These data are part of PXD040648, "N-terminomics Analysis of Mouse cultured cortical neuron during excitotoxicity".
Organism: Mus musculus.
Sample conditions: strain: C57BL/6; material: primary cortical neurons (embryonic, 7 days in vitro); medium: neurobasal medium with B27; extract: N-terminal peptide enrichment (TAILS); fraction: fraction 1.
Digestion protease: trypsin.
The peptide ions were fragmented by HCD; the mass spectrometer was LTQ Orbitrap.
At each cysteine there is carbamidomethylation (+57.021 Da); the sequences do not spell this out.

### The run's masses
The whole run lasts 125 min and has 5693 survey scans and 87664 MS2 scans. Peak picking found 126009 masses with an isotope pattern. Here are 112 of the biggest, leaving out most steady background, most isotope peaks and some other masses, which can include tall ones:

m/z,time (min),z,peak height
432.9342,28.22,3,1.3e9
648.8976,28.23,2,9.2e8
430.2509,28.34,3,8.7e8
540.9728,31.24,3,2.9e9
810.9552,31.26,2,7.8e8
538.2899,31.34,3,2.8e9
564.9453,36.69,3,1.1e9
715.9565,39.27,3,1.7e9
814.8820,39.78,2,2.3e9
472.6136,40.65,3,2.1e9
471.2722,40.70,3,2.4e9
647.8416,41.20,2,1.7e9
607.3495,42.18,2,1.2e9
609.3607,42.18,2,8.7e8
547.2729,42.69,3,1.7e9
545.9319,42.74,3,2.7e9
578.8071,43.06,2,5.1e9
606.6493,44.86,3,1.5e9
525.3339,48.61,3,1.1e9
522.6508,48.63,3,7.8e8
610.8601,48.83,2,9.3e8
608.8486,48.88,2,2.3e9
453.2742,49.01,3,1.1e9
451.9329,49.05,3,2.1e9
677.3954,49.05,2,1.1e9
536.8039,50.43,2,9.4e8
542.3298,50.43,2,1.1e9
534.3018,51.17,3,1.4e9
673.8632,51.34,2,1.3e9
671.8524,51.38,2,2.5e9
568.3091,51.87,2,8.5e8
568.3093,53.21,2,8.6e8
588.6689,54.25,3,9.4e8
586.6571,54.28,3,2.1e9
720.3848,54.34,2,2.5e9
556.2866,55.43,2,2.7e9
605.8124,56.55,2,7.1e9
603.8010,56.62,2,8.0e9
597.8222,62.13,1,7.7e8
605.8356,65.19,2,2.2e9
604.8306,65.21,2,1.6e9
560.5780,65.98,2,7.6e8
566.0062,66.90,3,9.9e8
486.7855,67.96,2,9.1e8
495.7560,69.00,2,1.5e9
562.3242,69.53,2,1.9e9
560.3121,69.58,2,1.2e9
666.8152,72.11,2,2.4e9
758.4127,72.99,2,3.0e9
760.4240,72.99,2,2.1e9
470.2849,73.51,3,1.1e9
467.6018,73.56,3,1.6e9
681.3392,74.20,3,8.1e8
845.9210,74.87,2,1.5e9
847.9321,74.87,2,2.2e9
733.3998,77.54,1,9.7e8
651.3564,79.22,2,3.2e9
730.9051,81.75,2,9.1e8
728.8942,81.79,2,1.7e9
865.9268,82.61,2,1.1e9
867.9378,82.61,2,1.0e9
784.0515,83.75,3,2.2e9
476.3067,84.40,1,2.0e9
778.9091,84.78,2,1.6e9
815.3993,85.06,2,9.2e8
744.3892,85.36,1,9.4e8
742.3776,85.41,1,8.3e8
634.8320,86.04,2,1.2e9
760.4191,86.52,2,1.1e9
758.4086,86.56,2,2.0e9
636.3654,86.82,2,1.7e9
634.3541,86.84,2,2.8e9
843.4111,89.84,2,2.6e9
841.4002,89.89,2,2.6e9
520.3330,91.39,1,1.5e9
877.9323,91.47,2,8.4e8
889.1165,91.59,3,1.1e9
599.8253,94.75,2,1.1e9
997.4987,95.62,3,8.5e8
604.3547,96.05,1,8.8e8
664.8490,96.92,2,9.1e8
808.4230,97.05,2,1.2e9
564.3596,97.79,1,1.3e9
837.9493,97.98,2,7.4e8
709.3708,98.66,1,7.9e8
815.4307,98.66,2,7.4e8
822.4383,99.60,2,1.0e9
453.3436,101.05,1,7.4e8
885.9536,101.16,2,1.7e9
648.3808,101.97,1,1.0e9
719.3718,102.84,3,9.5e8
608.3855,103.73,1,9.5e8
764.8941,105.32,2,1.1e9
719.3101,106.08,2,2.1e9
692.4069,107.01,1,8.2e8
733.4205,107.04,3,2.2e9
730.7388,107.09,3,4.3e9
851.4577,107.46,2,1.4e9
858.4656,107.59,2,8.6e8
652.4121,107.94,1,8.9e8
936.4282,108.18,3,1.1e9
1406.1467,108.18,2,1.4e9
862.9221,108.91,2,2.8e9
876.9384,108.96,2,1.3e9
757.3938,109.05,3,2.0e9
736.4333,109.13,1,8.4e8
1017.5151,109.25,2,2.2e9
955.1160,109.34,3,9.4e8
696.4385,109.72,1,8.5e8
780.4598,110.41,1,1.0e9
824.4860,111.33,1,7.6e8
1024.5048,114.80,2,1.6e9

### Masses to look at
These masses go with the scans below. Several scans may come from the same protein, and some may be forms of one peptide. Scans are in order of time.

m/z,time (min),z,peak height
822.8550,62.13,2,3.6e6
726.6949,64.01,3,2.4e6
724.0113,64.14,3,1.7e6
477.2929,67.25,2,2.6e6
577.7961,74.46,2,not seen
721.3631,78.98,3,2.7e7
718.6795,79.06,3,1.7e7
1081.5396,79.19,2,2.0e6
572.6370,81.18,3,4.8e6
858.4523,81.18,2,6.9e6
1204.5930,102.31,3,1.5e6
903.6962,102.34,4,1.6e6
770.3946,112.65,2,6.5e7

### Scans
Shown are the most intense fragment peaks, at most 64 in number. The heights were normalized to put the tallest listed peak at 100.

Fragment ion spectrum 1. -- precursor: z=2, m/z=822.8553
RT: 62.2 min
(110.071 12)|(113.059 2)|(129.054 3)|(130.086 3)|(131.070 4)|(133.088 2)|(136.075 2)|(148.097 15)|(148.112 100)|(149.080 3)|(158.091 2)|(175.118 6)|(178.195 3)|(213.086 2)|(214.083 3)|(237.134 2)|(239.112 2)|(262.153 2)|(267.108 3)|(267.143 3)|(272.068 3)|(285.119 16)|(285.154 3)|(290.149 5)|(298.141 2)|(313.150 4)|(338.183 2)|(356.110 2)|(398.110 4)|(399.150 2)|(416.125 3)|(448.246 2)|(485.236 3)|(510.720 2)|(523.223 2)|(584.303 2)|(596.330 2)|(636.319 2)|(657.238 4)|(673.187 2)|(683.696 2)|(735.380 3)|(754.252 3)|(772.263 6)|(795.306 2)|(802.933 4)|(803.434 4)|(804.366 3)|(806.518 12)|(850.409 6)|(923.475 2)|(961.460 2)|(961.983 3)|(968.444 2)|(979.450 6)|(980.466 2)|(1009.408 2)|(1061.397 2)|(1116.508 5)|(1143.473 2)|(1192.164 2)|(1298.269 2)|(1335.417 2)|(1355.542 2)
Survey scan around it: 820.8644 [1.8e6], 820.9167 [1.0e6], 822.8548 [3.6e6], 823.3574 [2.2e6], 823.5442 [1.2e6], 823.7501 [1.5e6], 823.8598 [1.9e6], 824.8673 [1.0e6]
Proposed sequence: (+28.03)-FNPDGEEEDVTVHE
Certainty: 0.40
From: Centrosomal protein of 170 kDa (Cep170, Q6A065), if the peptide is right
Fragment matches: a1+ = 148.112; y2+ = 285.119; imm H = 110.071; b2+ = 290.149; internal PDGEEE = 657.238; y2-H2O+ = 267.108; y4+ = 485.236; internal VH = 237.134; b9+ = 1061.397; internal PDGE = 399.150; y5+ = 584.303; y12+ = 1355.542; y10+ = 1143.473; a2+ = 262.153; internal TVH = 338.183; internal PD = 213.086

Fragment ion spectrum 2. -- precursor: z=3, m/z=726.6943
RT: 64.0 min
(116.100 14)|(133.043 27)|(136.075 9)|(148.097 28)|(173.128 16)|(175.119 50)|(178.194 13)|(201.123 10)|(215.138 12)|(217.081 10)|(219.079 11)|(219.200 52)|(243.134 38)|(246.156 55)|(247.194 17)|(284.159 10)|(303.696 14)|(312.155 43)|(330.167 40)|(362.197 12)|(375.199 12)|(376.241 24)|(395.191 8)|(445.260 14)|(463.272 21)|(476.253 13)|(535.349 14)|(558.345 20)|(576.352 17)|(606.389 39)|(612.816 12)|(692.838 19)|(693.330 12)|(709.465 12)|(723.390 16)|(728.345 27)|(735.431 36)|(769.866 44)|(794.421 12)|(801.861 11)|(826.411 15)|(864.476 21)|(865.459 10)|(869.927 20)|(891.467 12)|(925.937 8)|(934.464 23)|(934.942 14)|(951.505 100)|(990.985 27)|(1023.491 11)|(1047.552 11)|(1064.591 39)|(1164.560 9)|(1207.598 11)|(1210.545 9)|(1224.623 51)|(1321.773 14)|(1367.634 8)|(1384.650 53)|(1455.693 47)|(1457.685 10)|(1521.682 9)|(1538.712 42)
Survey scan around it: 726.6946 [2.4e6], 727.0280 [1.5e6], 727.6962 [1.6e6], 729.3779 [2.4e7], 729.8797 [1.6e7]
Proposed sequence: (+32.06)-TLESIM(+15.99)ACCLSEEAK(+32.06)EAR
Certainty: 0.90
From: Guanine nucleotide-binding protein G(q) subunit alpha (Gnaq, P21279)
Fragment matches: y8+ = 951.505; y2+ = 246.156; y11+ = 1384.650; a2+ = 219.200; y10+ = 1224.623; y1+ = 175.119; y12+ = 1455.693; y13-CH4SO++ = 769.866; internal LES-H2O = 312.155; internal LES = 330.167; y9+ = 1064.591; y5+ = 606.389; internal LE = 243.134; y6+ = 735.431; imm C(cam) = 133.043; y12++ = 728.345; b3+ = 376.241; y8-NH3+ = 934.464; y7+ = 864.476; b4+ = 463.272; b5-H2O+ = 558.345; y11++ = 692.838; b2+ = 247.194; b5+ = 576.352; internal SI-CO = 173.128; b6+ = 723.390; b4-H2O+ = 445.260; y5++ = 303.696; y4+ = 535.349; y8++ = 476.253; internal LE-CO = 215.138; y3+ = 375.199; y10++ = 612.816; b7+ = 794.421; y13++ = 801.861; y10-NH3+ = 1207.598; y9-NH3+ = 1047.552; internal M(+15.99)A = 219.079; internal SI = 201.123; internal ES = 217.081; y11-NH3+ = 1367.634

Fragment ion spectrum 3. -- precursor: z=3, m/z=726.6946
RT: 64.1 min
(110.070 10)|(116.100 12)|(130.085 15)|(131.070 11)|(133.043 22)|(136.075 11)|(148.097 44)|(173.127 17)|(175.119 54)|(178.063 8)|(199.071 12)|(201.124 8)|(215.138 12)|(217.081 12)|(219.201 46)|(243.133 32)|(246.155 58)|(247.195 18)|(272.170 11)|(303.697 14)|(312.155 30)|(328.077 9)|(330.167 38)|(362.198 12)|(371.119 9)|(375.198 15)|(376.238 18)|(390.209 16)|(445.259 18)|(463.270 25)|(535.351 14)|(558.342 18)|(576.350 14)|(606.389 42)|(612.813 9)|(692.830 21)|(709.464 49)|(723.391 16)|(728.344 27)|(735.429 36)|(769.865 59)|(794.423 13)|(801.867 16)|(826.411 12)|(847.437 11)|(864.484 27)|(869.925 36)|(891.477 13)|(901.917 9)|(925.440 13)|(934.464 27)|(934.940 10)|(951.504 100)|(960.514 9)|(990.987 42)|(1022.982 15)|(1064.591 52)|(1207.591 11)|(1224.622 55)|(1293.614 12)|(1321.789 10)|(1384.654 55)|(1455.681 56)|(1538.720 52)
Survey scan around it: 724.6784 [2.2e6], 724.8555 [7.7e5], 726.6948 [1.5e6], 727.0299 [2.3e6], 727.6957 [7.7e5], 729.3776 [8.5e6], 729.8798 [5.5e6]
Same precursor as scan 2 and at about the same time. Recurring here: scan 2's y9+, y10+, y10++, y11+, y11++, y12+, y12++ and y13++.
Proposed sequence: (+32.06)-TLESIM(+15.99)ACCLSEEAK(+32.06)EAR
Certainty: 0.90
From: Guanine nucleotide-binding protein G(q) subunit alpha (Gnaq, P21279)
Fragment matches: y8+ = 951.504; y13-CH4SO++ = 769.865; y2+ = 246.155; y12+ = 1455.681; y10+ = 1224.622; y11+ = 1384.654; y1+ = 175.119; y13-CH4SO+ = 1538.720; y9+ = 1064.591; a2+ = 219.201; y17-CH4SO++ = 990.987; y5+ = 606.389; internal LES = 330.167; y15-CH4SO++ = 869.925; y6+ = 735.429; internal LE = 243.133; internal LES-H2O = 312.155; y8-NH3+ = 934.464; y7+ = 864.484; y12++ = 728.344; b4+ = 463.270; imm C(cam) = 133.043; y11++ = 692.830; b3+ = 376.238; b4-H2O+ = 445.259; b2+ = 247.195; b5-H2O+ = 558.342; internal SI-CO = 173.127; b6+ = 723.391; y13++ = 801.867; y17++ = 1022.982; y3+ = 375.198; b5+ = 576.350; y4+ = 535.351; y5++ = 303.697; b7+ = 794.423; internal LE-CO = 215.138; internal ES = 217.081; internal ES-H2O = 199.071; y7-NH3+ = 847.437; y10-NH3+ = 1207.591; y15++ = 901.917; y10++ = 612.813; internal SI = 201.124

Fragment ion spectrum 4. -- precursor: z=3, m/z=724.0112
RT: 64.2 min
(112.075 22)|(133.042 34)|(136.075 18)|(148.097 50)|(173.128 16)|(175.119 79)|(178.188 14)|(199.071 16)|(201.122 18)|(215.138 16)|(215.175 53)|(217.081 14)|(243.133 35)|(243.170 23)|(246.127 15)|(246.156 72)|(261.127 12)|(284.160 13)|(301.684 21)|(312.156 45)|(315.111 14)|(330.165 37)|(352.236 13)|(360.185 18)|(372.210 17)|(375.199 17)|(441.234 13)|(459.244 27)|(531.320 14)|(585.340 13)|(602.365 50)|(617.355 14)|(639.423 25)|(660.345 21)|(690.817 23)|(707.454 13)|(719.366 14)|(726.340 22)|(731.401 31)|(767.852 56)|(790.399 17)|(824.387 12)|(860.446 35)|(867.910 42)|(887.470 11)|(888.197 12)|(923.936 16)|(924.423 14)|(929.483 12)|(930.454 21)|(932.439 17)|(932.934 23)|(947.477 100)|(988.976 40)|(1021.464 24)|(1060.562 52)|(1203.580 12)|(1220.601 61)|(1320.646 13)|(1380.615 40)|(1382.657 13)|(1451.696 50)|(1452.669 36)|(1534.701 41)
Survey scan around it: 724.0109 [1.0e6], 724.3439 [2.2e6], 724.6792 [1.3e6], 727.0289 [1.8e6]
Against scan 2, the neutral mass is about 8.05 Da lighter. The peaks in common include scan 2's y1+, y2+ and y3+.
Proposed sequence: (+28.03)-TLESIM(+15.99)ACCLSEEAK(+28.03)EAR
Certainty: 0.90
From: Guanine nucleotide-binding protein G(q) subunit alpha (Gnaq, P21279)
Fragment matches: y8+ = 947.477; y1+ = 175.119; y2+ = 246.156; y10+ = 1220.601; a2+ = 215.175; y9+ = 1060.562; y5+ = 602.365; internal LES-H2O = 312.156; y13-CH4SO+ = 1534.701; y11+ = 1380.615; internal LES = 330.165; internal LE = 243.133; y7+ = 860.446; imm C(cam) = 133.042; y6+ = 731.401; b4+ = 459.244; b2+ = 243.170; y11++ = 690.817; y12++ = 726.340; y5++ = 301.684; y8-NH3+ = 930.454; internal SI = 201.122; b3+ = 372.210; b7+ = 790.399; y3+ = 375.199; internal SI-CO = 173.128; internal LE-CO = 215.138; internal ES-H2O = 199.071; internal ES = 217.081; b6+ = 719.366; y4+ = 531.320; y5-NH3+ = 585.340; b4-H2O+ = 441.234; y8-H2O+ = 929.483; internal IM(+15.99) = 261.127; y10-NH3+ = 1203.580

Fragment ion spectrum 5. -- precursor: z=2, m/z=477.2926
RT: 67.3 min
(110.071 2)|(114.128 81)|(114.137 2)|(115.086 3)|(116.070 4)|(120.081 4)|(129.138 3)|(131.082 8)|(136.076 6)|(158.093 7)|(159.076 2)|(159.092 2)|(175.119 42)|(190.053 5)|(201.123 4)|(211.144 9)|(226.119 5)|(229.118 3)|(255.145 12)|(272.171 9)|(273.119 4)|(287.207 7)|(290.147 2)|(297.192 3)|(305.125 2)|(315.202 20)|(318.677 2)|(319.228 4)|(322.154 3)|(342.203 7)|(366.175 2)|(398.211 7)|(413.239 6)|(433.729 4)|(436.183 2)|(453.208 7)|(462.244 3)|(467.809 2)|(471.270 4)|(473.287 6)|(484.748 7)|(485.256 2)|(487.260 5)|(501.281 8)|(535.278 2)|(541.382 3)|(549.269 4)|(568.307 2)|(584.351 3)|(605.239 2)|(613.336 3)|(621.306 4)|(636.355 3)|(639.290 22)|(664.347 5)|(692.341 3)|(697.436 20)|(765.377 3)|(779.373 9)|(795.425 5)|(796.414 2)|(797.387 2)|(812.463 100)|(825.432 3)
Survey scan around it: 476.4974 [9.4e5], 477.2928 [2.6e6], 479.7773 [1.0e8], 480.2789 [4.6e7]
Proposed sequence: (+28.03)-IDLLAQPR
Certainty: 0.90
From: Centrosomal protein of 170 kDa (Cep170, Q6A065)
Fragment matches: y7+ = 812.463; a1+ = 114.128; y1+ = 175.119; y6+ = 697.436; y2-NH3+ = 255.145; y2+ = 272.171; y1-NH3+ = 158.093; internal DLL = 342.203; internal DLLA = 413.239; internal QP = 226.119; internal DL-CO = 201.123; y4+ = 471.270; internal DL = 229.118; y5+ = 584.351

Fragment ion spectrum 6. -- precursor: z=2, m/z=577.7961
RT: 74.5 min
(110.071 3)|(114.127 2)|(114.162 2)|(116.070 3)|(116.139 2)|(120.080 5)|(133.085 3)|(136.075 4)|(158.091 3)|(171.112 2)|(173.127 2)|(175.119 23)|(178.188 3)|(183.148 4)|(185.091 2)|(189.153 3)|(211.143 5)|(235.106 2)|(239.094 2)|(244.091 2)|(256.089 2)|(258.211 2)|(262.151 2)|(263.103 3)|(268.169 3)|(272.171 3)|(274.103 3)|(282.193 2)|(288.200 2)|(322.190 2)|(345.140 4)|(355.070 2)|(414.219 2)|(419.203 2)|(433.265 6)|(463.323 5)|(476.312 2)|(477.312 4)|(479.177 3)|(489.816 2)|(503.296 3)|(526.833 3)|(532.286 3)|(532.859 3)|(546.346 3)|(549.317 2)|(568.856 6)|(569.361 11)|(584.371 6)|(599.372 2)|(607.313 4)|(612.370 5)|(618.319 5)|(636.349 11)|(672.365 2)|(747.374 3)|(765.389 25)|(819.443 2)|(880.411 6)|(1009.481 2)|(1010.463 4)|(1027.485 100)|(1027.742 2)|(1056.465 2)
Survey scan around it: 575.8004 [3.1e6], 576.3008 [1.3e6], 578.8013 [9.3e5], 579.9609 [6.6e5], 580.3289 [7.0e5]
Proposed sequence: (+28.03)-VFDESLNFR
Certainty: 0.90
From: Centrosomal protein of 170 kDa (Cep170, Q6A065)
Fragment matches: y8+ = 1027.485; y6+ = 765.389; y1+ = 175.119; y5+ = 636.349; y7+ = 880.411; imm F = 120.080; y8-NH3+ = 1010.463; y1-NH3+ = 158.091; y4-NH3+ = 532.286; internal FD = 263.103; internal FDES = 479.177; y6-H2O+ = 747.374; y4+ = 549.317; y3-NH3+ = 419.203; y8-H2O+ = 1009.481; y2+ = 322.190; internal FD-CO = 235.106

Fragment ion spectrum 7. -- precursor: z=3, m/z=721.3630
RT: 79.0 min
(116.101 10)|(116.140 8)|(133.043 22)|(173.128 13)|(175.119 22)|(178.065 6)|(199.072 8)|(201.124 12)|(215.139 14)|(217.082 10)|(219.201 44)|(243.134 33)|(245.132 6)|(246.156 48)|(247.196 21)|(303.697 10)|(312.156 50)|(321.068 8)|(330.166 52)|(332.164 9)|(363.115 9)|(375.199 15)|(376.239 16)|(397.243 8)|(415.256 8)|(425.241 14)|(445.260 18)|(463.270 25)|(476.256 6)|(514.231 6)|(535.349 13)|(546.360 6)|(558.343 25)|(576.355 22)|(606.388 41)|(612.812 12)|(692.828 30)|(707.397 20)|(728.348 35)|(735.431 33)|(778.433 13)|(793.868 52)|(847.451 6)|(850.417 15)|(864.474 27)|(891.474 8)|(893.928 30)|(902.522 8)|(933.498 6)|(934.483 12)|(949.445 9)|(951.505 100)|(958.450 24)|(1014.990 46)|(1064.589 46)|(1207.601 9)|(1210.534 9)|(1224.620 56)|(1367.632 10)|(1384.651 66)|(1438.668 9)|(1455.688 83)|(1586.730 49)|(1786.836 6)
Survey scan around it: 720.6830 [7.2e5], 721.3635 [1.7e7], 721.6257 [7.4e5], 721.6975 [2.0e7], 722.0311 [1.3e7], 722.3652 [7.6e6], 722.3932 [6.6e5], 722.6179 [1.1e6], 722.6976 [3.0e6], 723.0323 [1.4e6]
Relative to scan 2, this peptide measures about 15.99 Da lighter. Recurring here: that scan's y8++, y9+, y10+, y10++, y11+, y11++, y12+ and y12++. Shifted by that mass, divided by the ion's charge: scan 2's b6+ to 707.397, b7+ to 778.433, y13++ to 793.868.
Proposed sequence: (+32.06)-TLESIMACCLSEEAK(+32.06)EAR
Certainty: 0.90
From: Guanine nucleotide-binding protein G(q) subunit alpha (Gnaq, P21279)
Fragment matches: y8+ = 951.505; y12+ = 1455.688; y11+ = 1384.651; y10+ = 1224.620; y13++ = 793.868; internal LES = 330.166; internal LES-H2O = 312.156; y13+ = 1586.730; y2+ = 246.156; y9+ = 1064.589; y17++ = 1014.990; a2+ = 219.201; y5+ = 606.388; y12++ = 728.348; y6+ = 735.431; internal LE = 243.134; y11++ = 692.828; y15++ = 893.928; y7+ = 864.474; b5-H2O+ = 558.343; b4+ = 463.270; y16++ = 958.450; imm C(cam) = 133.043; y1+ = 175.119; b5+ = 576.355; b2+ = 247.196; b6+ = 707.397; b4-H2O+ = 445.260; b3+ = 376.239; y3+ = 375.199; y14++ = 850.417; internal LE-CO = 215.139; internal SI-CO = 173.128; y4+ = 535.349; b7+ = 778.433; y10++ = 612.812; y8-NH3+ = 934.483; internal SI = 201.124; y5++ = 303.697; internal ES = 217.082; y11-NH3+ = 1367.632; internal SIM = 332.164; y12-NH3+ = 1438.668; y10-NH3+ = 1207.601; internal MAC = 363.115; y16-H2O++ = 949.445; internal CC = 321.068; internal ES-H2O = 199.072; y8-H2O+ = 933.498; y7-NH3+ = 847.451; internal IM = 245.132; y15+ = 1786.836; y8++ = 476.256

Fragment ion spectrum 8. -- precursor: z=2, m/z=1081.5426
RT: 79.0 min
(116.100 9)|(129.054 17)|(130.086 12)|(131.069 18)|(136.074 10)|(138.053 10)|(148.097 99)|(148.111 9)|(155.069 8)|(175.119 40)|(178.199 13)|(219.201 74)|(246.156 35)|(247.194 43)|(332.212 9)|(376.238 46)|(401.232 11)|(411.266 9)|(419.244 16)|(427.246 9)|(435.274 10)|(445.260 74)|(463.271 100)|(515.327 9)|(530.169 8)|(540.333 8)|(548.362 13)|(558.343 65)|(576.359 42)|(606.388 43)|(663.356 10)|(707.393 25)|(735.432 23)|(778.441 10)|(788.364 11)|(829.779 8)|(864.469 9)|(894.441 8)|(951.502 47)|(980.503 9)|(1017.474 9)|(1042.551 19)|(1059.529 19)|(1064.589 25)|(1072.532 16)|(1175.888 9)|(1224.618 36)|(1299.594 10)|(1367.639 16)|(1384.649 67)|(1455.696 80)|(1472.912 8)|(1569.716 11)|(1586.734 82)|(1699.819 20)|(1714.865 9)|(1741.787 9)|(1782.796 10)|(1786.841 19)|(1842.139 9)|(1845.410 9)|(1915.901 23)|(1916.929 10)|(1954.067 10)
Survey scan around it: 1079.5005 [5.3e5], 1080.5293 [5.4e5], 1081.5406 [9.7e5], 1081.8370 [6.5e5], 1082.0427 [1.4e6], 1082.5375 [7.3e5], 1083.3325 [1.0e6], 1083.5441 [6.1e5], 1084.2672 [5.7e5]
The same neutral mass as scan 7, at another charge and at about the same time. The peaks in common include scan 7's y7+, y8+, y9+, y10+, y11+, y12+, y13+ and y15+.
Proposed sequence: (+32.06)-TLESIMACCLSEEAK(+32.06)EAR
Certainty: 0.90
From: Guanine nucleotide-binding protein G(q) subunit alpha (Gnaq, P21279)
Fragment matches: b4+ = 463.271; y13+ = 1586.734; y12+ = 1455.696; a2+ = 219.201; b4-H2O+ = 445.260; y11+ = 1384.649; b5-H2O+ = 558.343; y8+ = 951.502; b3+ = 376.238; b2+ = 247.194; y5+ = 606.388; b5+ = 576.359; y1+ = 175.119; y10+ = 1224.618; y2+ = 246.156; b6+ = 707.393; y9+ = 1064.589; y6+ = 735.432; y16+ = 1915.901; y14+ = 1699.819; y15+ = 1786.841; y11-NH3+ = 1367.639; prec-H2O++ = 1072.532; a5+ = 548.362; y13-NH3+ = 1569.716; b16+ = 1916.929; b7+ = 778.441; a4+ = 435.274; y7+ = 864.469; b15++ = 894.441

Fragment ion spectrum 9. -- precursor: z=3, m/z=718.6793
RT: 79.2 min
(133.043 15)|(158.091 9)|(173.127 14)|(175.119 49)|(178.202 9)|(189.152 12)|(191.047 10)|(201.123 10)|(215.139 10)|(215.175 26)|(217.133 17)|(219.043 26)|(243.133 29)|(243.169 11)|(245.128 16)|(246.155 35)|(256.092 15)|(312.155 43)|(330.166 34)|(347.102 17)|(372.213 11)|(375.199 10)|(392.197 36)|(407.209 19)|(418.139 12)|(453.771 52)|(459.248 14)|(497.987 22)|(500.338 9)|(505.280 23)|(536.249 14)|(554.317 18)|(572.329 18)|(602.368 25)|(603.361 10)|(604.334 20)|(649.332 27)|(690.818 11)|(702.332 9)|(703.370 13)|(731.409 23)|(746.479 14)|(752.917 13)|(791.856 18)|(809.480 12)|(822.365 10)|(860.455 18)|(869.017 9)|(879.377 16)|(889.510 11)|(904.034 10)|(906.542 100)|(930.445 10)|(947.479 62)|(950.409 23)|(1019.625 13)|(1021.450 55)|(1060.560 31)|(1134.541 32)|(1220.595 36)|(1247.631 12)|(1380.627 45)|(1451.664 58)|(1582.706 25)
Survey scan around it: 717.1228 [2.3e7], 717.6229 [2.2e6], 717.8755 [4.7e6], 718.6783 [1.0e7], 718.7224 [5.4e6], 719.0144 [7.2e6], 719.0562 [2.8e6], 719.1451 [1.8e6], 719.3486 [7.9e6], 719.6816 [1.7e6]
Against scan 4, the neutral mass is about 16.00 Da lighter. Shared peaks include scan 4's y5+, y6+, y7+, y8+, y9+, y10+, y11+ and y11++. Moved by the same mass: that scan's b6+ to 703.370.
Proposed sequence: (+28.03)-TLESIMACCLSEEAK(+28.03)EAR
Certainty: 0.90
From: Guanine nucleotide-binding protein G(q) subunit alpha (Gnaq, P21279)
Fragment matches: y8+ = 947.479; y12+ = 1451.664; y1+ = 175.119; y11+ = 1380.627; internal LES-H2O = 312.155; y10+ = 1220.595; y2+ = 246.155; internal LES = 330.166; y9+ = 1060.560; internal LE = 243.133; a2+ = 215.175; y13+ = 1582.706; y5+ = 602.368; y6+ = 731.409; y13++ = 791.856; b5-H2O+ = 554.317; b5+ = 572.329; y7+ = 860.455; imm C(cam) = 133.043; b4+ = 459.248; internal SI-CO = 173.127; b6+ = 703.370; b3+ = 372.213; y11++ = 690.818; b2+ = 243.169; y8-NH3+ = 930.445; internal LE-CO = 215.139; y3+ = 375.199; internal SI = 201.123; y1-NH3+ = 158.091

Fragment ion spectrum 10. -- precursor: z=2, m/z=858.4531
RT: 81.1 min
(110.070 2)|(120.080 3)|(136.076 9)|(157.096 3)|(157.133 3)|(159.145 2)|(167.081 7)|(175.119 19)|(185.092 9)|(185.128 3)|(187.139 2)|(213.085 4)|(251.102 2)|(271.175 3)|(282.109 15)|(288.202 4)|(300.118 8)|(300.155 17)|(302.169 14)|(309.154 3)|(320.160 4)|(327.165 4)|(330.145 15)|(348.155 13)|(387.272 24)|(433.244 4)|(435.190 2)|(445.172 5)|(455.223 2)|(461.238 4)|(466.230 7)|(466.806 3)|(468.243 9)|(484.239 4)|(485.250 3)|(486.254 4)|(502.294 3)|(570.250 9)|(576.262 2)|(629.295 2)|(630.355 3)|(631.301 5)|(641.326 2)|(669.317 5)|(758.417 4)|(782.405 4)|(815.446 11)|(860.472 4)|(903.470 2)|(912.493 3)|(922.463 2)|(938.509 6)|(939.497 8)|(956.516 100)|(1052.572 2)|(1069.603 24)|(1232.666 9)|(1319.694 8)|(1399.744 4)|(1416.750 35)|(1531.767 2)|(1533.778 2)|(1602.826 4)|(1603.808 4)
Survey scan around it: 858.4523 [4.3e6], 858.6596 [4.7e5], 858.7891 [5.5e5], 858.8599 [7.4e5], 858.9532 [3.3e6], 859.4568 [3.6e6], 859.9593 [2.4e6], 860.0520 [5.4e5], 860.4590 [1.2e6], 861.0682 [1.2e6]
Proposed sequence: not identified

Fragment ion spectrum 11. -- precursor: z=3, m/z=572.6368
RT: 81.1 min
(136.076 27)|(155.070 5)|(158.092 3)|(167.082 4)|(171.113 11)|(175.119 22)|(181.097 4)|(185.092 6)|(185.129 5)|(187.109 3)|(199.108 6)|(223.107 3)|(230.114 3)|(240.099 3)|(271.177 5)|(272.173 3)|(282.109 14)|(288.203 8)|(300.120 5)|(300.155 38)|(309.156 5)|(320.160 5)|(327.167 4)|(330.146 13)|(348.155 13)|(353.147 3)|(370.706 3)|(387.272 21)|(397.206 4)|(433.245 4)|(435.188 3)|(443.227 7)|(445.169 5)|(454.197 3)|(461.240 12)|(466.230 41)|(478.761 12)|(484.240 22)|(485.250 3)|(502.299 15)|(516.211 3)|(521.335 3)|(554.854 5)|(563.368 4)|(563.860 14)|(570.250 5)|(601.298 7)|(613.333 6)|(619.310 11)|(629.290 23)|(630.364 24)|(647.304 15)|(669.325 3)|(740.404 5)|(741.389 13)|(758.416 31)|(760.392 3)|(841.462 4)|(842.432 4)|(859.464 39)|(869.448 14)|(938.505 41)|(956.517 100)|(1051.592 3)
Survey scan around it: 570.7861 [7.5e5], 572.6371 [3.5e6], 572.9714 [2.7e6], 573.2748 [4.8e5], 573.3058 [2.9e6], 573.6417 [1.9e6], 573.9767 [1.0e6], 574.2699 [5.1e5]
Proposed sequence: unknown

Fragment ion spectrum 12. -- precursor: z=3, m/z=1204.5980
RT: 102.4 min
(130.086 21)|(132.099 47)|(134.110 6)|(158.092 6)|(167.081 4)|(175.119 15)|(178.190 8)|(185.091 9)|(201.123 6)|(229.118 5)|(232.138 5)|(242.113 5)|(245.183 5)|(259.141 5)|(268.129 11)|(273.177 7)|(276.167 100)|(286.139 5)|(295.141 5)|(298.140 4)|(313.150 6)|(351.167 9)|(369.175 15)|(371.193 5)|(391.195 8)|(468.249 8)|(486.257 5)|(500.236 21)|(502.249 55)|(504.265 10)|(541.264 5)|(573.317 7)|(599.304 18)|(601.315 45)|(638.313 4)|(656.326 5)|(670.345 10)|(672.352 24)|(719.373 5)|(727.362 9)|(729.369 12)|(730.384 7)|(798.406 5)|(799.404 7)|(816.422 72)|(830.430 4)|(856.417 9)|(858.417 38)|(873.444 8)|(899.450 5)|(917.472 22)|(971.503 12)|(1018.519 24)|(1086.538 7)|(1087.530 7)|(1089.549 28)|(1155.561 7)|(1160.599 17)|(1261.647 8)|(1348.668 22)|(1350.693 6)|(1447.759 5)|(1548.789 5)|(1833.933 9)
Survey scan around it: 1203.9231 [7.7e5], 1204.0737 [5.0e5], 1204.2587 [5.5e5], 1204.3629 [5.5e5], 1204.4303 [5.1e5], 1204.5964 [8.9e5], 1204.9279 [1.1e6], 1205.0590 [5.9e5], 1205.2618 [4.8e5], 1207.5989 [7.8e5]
Proposed sequence: (+32.06)-EINDVAGEIDSVTSSGTAPSTTVSTAATTPGSAIDTR
Certainty: 0.40
From: Centrosomal protein of 170 kDa (Cep170, Q6A065), if the peptide is right
Fragment matches: y2+ = 276.167; y8+ = 816.422; y11+ = 1089.549; y10+ = 1018.519; y14+ = 1348.668; y9+ = 917.472; y12+ = 1160.599; y1+ = 175.119; b4+ = 504.265; y19+ = 1833.933; internal PS = 185.091; y3+ = 391.195; y13+ = 1261.647; y8-NH3+ = 799.404; internal VT = 201.123; a1+ = 134.110; internal PGSA = 313.150; y1-NH3+ = 158.092; y2-NH3+ = 259.141; y8-H2O+ = 798.406; internal PGS = 242.113; y7+ = 719.373; internal ID = 229.118; b4-H2O+ = 486.257; internal PGSAID = 541.264; y15+ = 1447.759; y16+ = 1548.789; internal AGEI = 371.193; internal DVA = 286.139; y9-H2O+ = 899.450; internal PS-H2O = 167.081

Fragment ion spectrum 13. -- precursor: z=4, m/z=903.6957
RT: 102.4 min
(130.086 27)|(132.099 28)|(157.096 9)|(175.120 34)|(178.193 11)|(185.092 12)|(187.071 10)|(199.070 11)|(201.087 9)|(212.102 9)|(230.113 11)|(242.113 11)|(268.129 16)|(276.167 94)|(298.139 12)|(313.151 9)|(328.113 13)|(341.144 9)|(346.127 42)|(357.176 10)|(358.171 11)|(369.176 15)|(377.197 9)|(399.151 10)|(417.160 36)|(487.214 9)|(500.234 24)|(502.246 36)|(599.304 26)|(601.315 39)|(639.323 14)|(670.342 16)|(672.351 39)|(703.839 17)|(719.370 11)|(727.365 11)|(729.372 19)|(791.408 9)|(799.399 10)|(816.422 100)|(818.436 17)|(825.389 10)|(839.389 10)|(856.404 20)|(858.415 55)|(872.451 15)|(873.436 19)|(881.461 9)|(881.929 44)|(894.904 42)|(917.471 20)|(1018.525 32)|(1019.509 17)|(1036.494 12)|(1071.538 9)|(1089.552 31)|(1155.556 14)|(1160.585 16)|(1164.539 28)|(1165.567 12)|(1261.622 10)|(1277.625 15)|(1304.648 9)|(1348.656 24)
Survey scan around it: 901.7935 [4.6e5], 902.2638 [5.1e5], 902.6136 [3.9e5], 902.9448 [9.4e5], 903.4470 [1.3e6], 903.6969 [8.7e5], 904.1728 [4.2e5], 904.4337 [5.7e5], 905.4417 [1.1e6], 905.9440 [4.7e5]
Proposed sequence: (+32.06)-EINDVAGEIDSVTSSGTAPSTTVSTAATTPGSAIDTR
Certainty: 0.40
From: Centrosomal protein of 170 kDa (Cep170, Q6A065), if the peptide is right
Fragment matches: y8+ = 816.422; y2+ = 276.167; y1+ = 175.120; y10+ = 1018.525; y11+ = 1089.552; y14+ = 1348.656; y9+ = 917.471; y12+ = 1160.585; internal GTA = 230.113; internal PGS = 242.113; y7+ = 719.370; y8-NH3+ = 799.399; internal VAGE = 357.176; y13+ = 1261.622; internal PGSA = 313.151; y11-H2O+ = 1071.538; internal GTA-H2O = 212.102

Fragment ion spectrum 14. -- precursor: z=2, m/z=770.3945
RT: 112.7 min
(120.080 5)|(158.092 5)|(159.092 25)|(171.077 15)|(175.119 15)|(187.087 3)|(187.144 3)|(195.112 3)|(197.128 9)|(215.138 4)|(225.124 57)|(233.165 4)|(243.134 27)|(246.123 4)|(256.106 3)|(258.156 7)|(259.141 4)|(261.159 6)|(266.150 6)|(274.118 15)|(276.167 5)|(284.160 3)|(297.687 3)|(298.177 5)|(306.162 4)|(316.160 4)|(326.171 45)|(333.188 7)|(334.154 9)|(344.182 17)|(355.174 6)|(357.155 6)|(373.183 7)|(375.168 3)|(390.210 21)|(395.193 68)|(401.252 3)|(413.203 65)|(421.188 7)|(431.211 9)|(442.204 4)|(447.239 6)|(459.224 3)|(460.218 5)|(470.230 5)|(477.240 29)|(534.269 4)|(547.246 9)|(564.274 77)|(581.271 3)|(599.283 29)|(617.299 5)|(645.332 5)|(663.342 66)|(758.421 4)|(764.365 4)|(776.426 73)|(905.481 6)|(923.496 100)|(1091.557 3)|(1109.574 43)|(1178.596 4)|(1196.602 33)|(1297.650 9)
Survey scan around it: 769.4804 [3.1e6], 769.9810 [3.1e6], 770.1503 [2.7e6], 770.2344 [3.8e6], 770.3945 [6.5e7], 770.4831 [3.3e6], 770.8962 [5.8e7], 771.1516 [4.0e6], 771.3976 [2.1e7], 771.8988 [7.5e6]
Proposed sequence: (+42.01)-SLTSWFLVSSGGTR
Certainty: 0.99
From: Centrosomal protein of 170 kDa (Cep170, Q6A065)
Fragment matches: y9+ = 923.496; y6+ = 564.274; y8+ = 776.426; y7+ = 663.342; b4-H2O+ = 413.203; b2-H2O+ = 225.124; b3-H2O+ = 326.171; y10+ = 1109.574; y11+ = 1196.602; b5-H2O+ = 599.283; y5+ = 477.240; b2+ = 243.134; imm W = 159.092; y4+ = 390.210; b3+ = 344.182; y1+ = 175.119; internal SW = 274.118; y12+ = 1297.650; internal WF = 334.154; b4+ = 431.211; y6-NH3+ = 547.246; y3+ = 333.188; internal SWF = 421.188; y2-H2O+ = 258.156; y4-NH3+ = 373.183; internal FL = 261.159; internal WFL = 447.239; y9-H2O+ = 905.481; internal TSW-H2O = 357.155; b5+ = 617.299; y7-H2O+ = 645.332; y1-NH3+ = 158.092; y5-NH3+ = 460.218; y2+ = 276.167; imm F = 120.080; y2-NH3+ = 259.141; internal WF-CO = 306.162; internal SW-CO = 246.123; y11-H2O+ = 1178.596; y8-H2O+ = 758.421; internal SWFL = 534.269; y3-NH3+ = 316.160; a2+ = 215.138; b6+ = 764.365; internal FL-CO = 233.165; internal TSW = 375.168; y10-H2O+ = 1091.557; internal SW-H2O = 256.106

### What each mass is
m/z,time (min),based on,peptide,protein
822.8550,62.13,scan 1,(+28.03)-FNPDGEEEDVTVHE (only a guess),"Cep170, if the peptide is right"
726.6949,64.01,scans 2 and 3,(+32.06)-TLESIM(+15.99)ACCLSEEAK(+32.06)EAR,Gnaq
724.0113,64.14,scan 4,(+28.03)-TLESIM(+15.99)ACCLSEEAK(+28.03)EAR,Gnaq
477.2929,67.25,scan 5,(+28.03)-IDLLAQPR,Cep170
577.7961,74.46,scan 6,(+28.03)-VFDESLNFR,Cep170
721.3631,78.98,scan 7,(+32.06)-TLESIMACCLSEEAK(+32.06)EAR,Gnaq
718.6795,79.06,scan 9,(+28.03)-TLESIMACCLSEEAK(+28.03)EAR,Gnaq
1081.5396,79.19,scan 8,(+32.06)-TLESIMACCLSEEAK(+32.06)EAR,Gnaq
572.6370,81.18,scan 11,not assigned,-
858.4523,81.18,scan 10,not assigned,-
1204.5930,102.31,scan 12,(+32.06)-EINDVAGEIDSVTSSGTAPSTTVSTAATTPGSAIDTR (only a guess),"Cep170, if the peptide is right"
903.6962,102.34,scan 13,(+32.06)-EINDVAGEIDSVTSSGTAPSTTVSTAATTPGSAIDTR (only a guess),"Cep170, if the peptide is right"
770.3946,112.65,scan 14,(+42.01)-SLTSWFLVSSGGTR,Cep170

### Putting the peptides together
- Scans 5, 6 and 14: 3 peptides of Centrosomal protein of 170 kDa (Cep170, Q6A065). These scans cover residues 2-15, 1137-1144 and 1358-1366 of its 1588 residues. Scans 1, 12 and 13 may belong here too.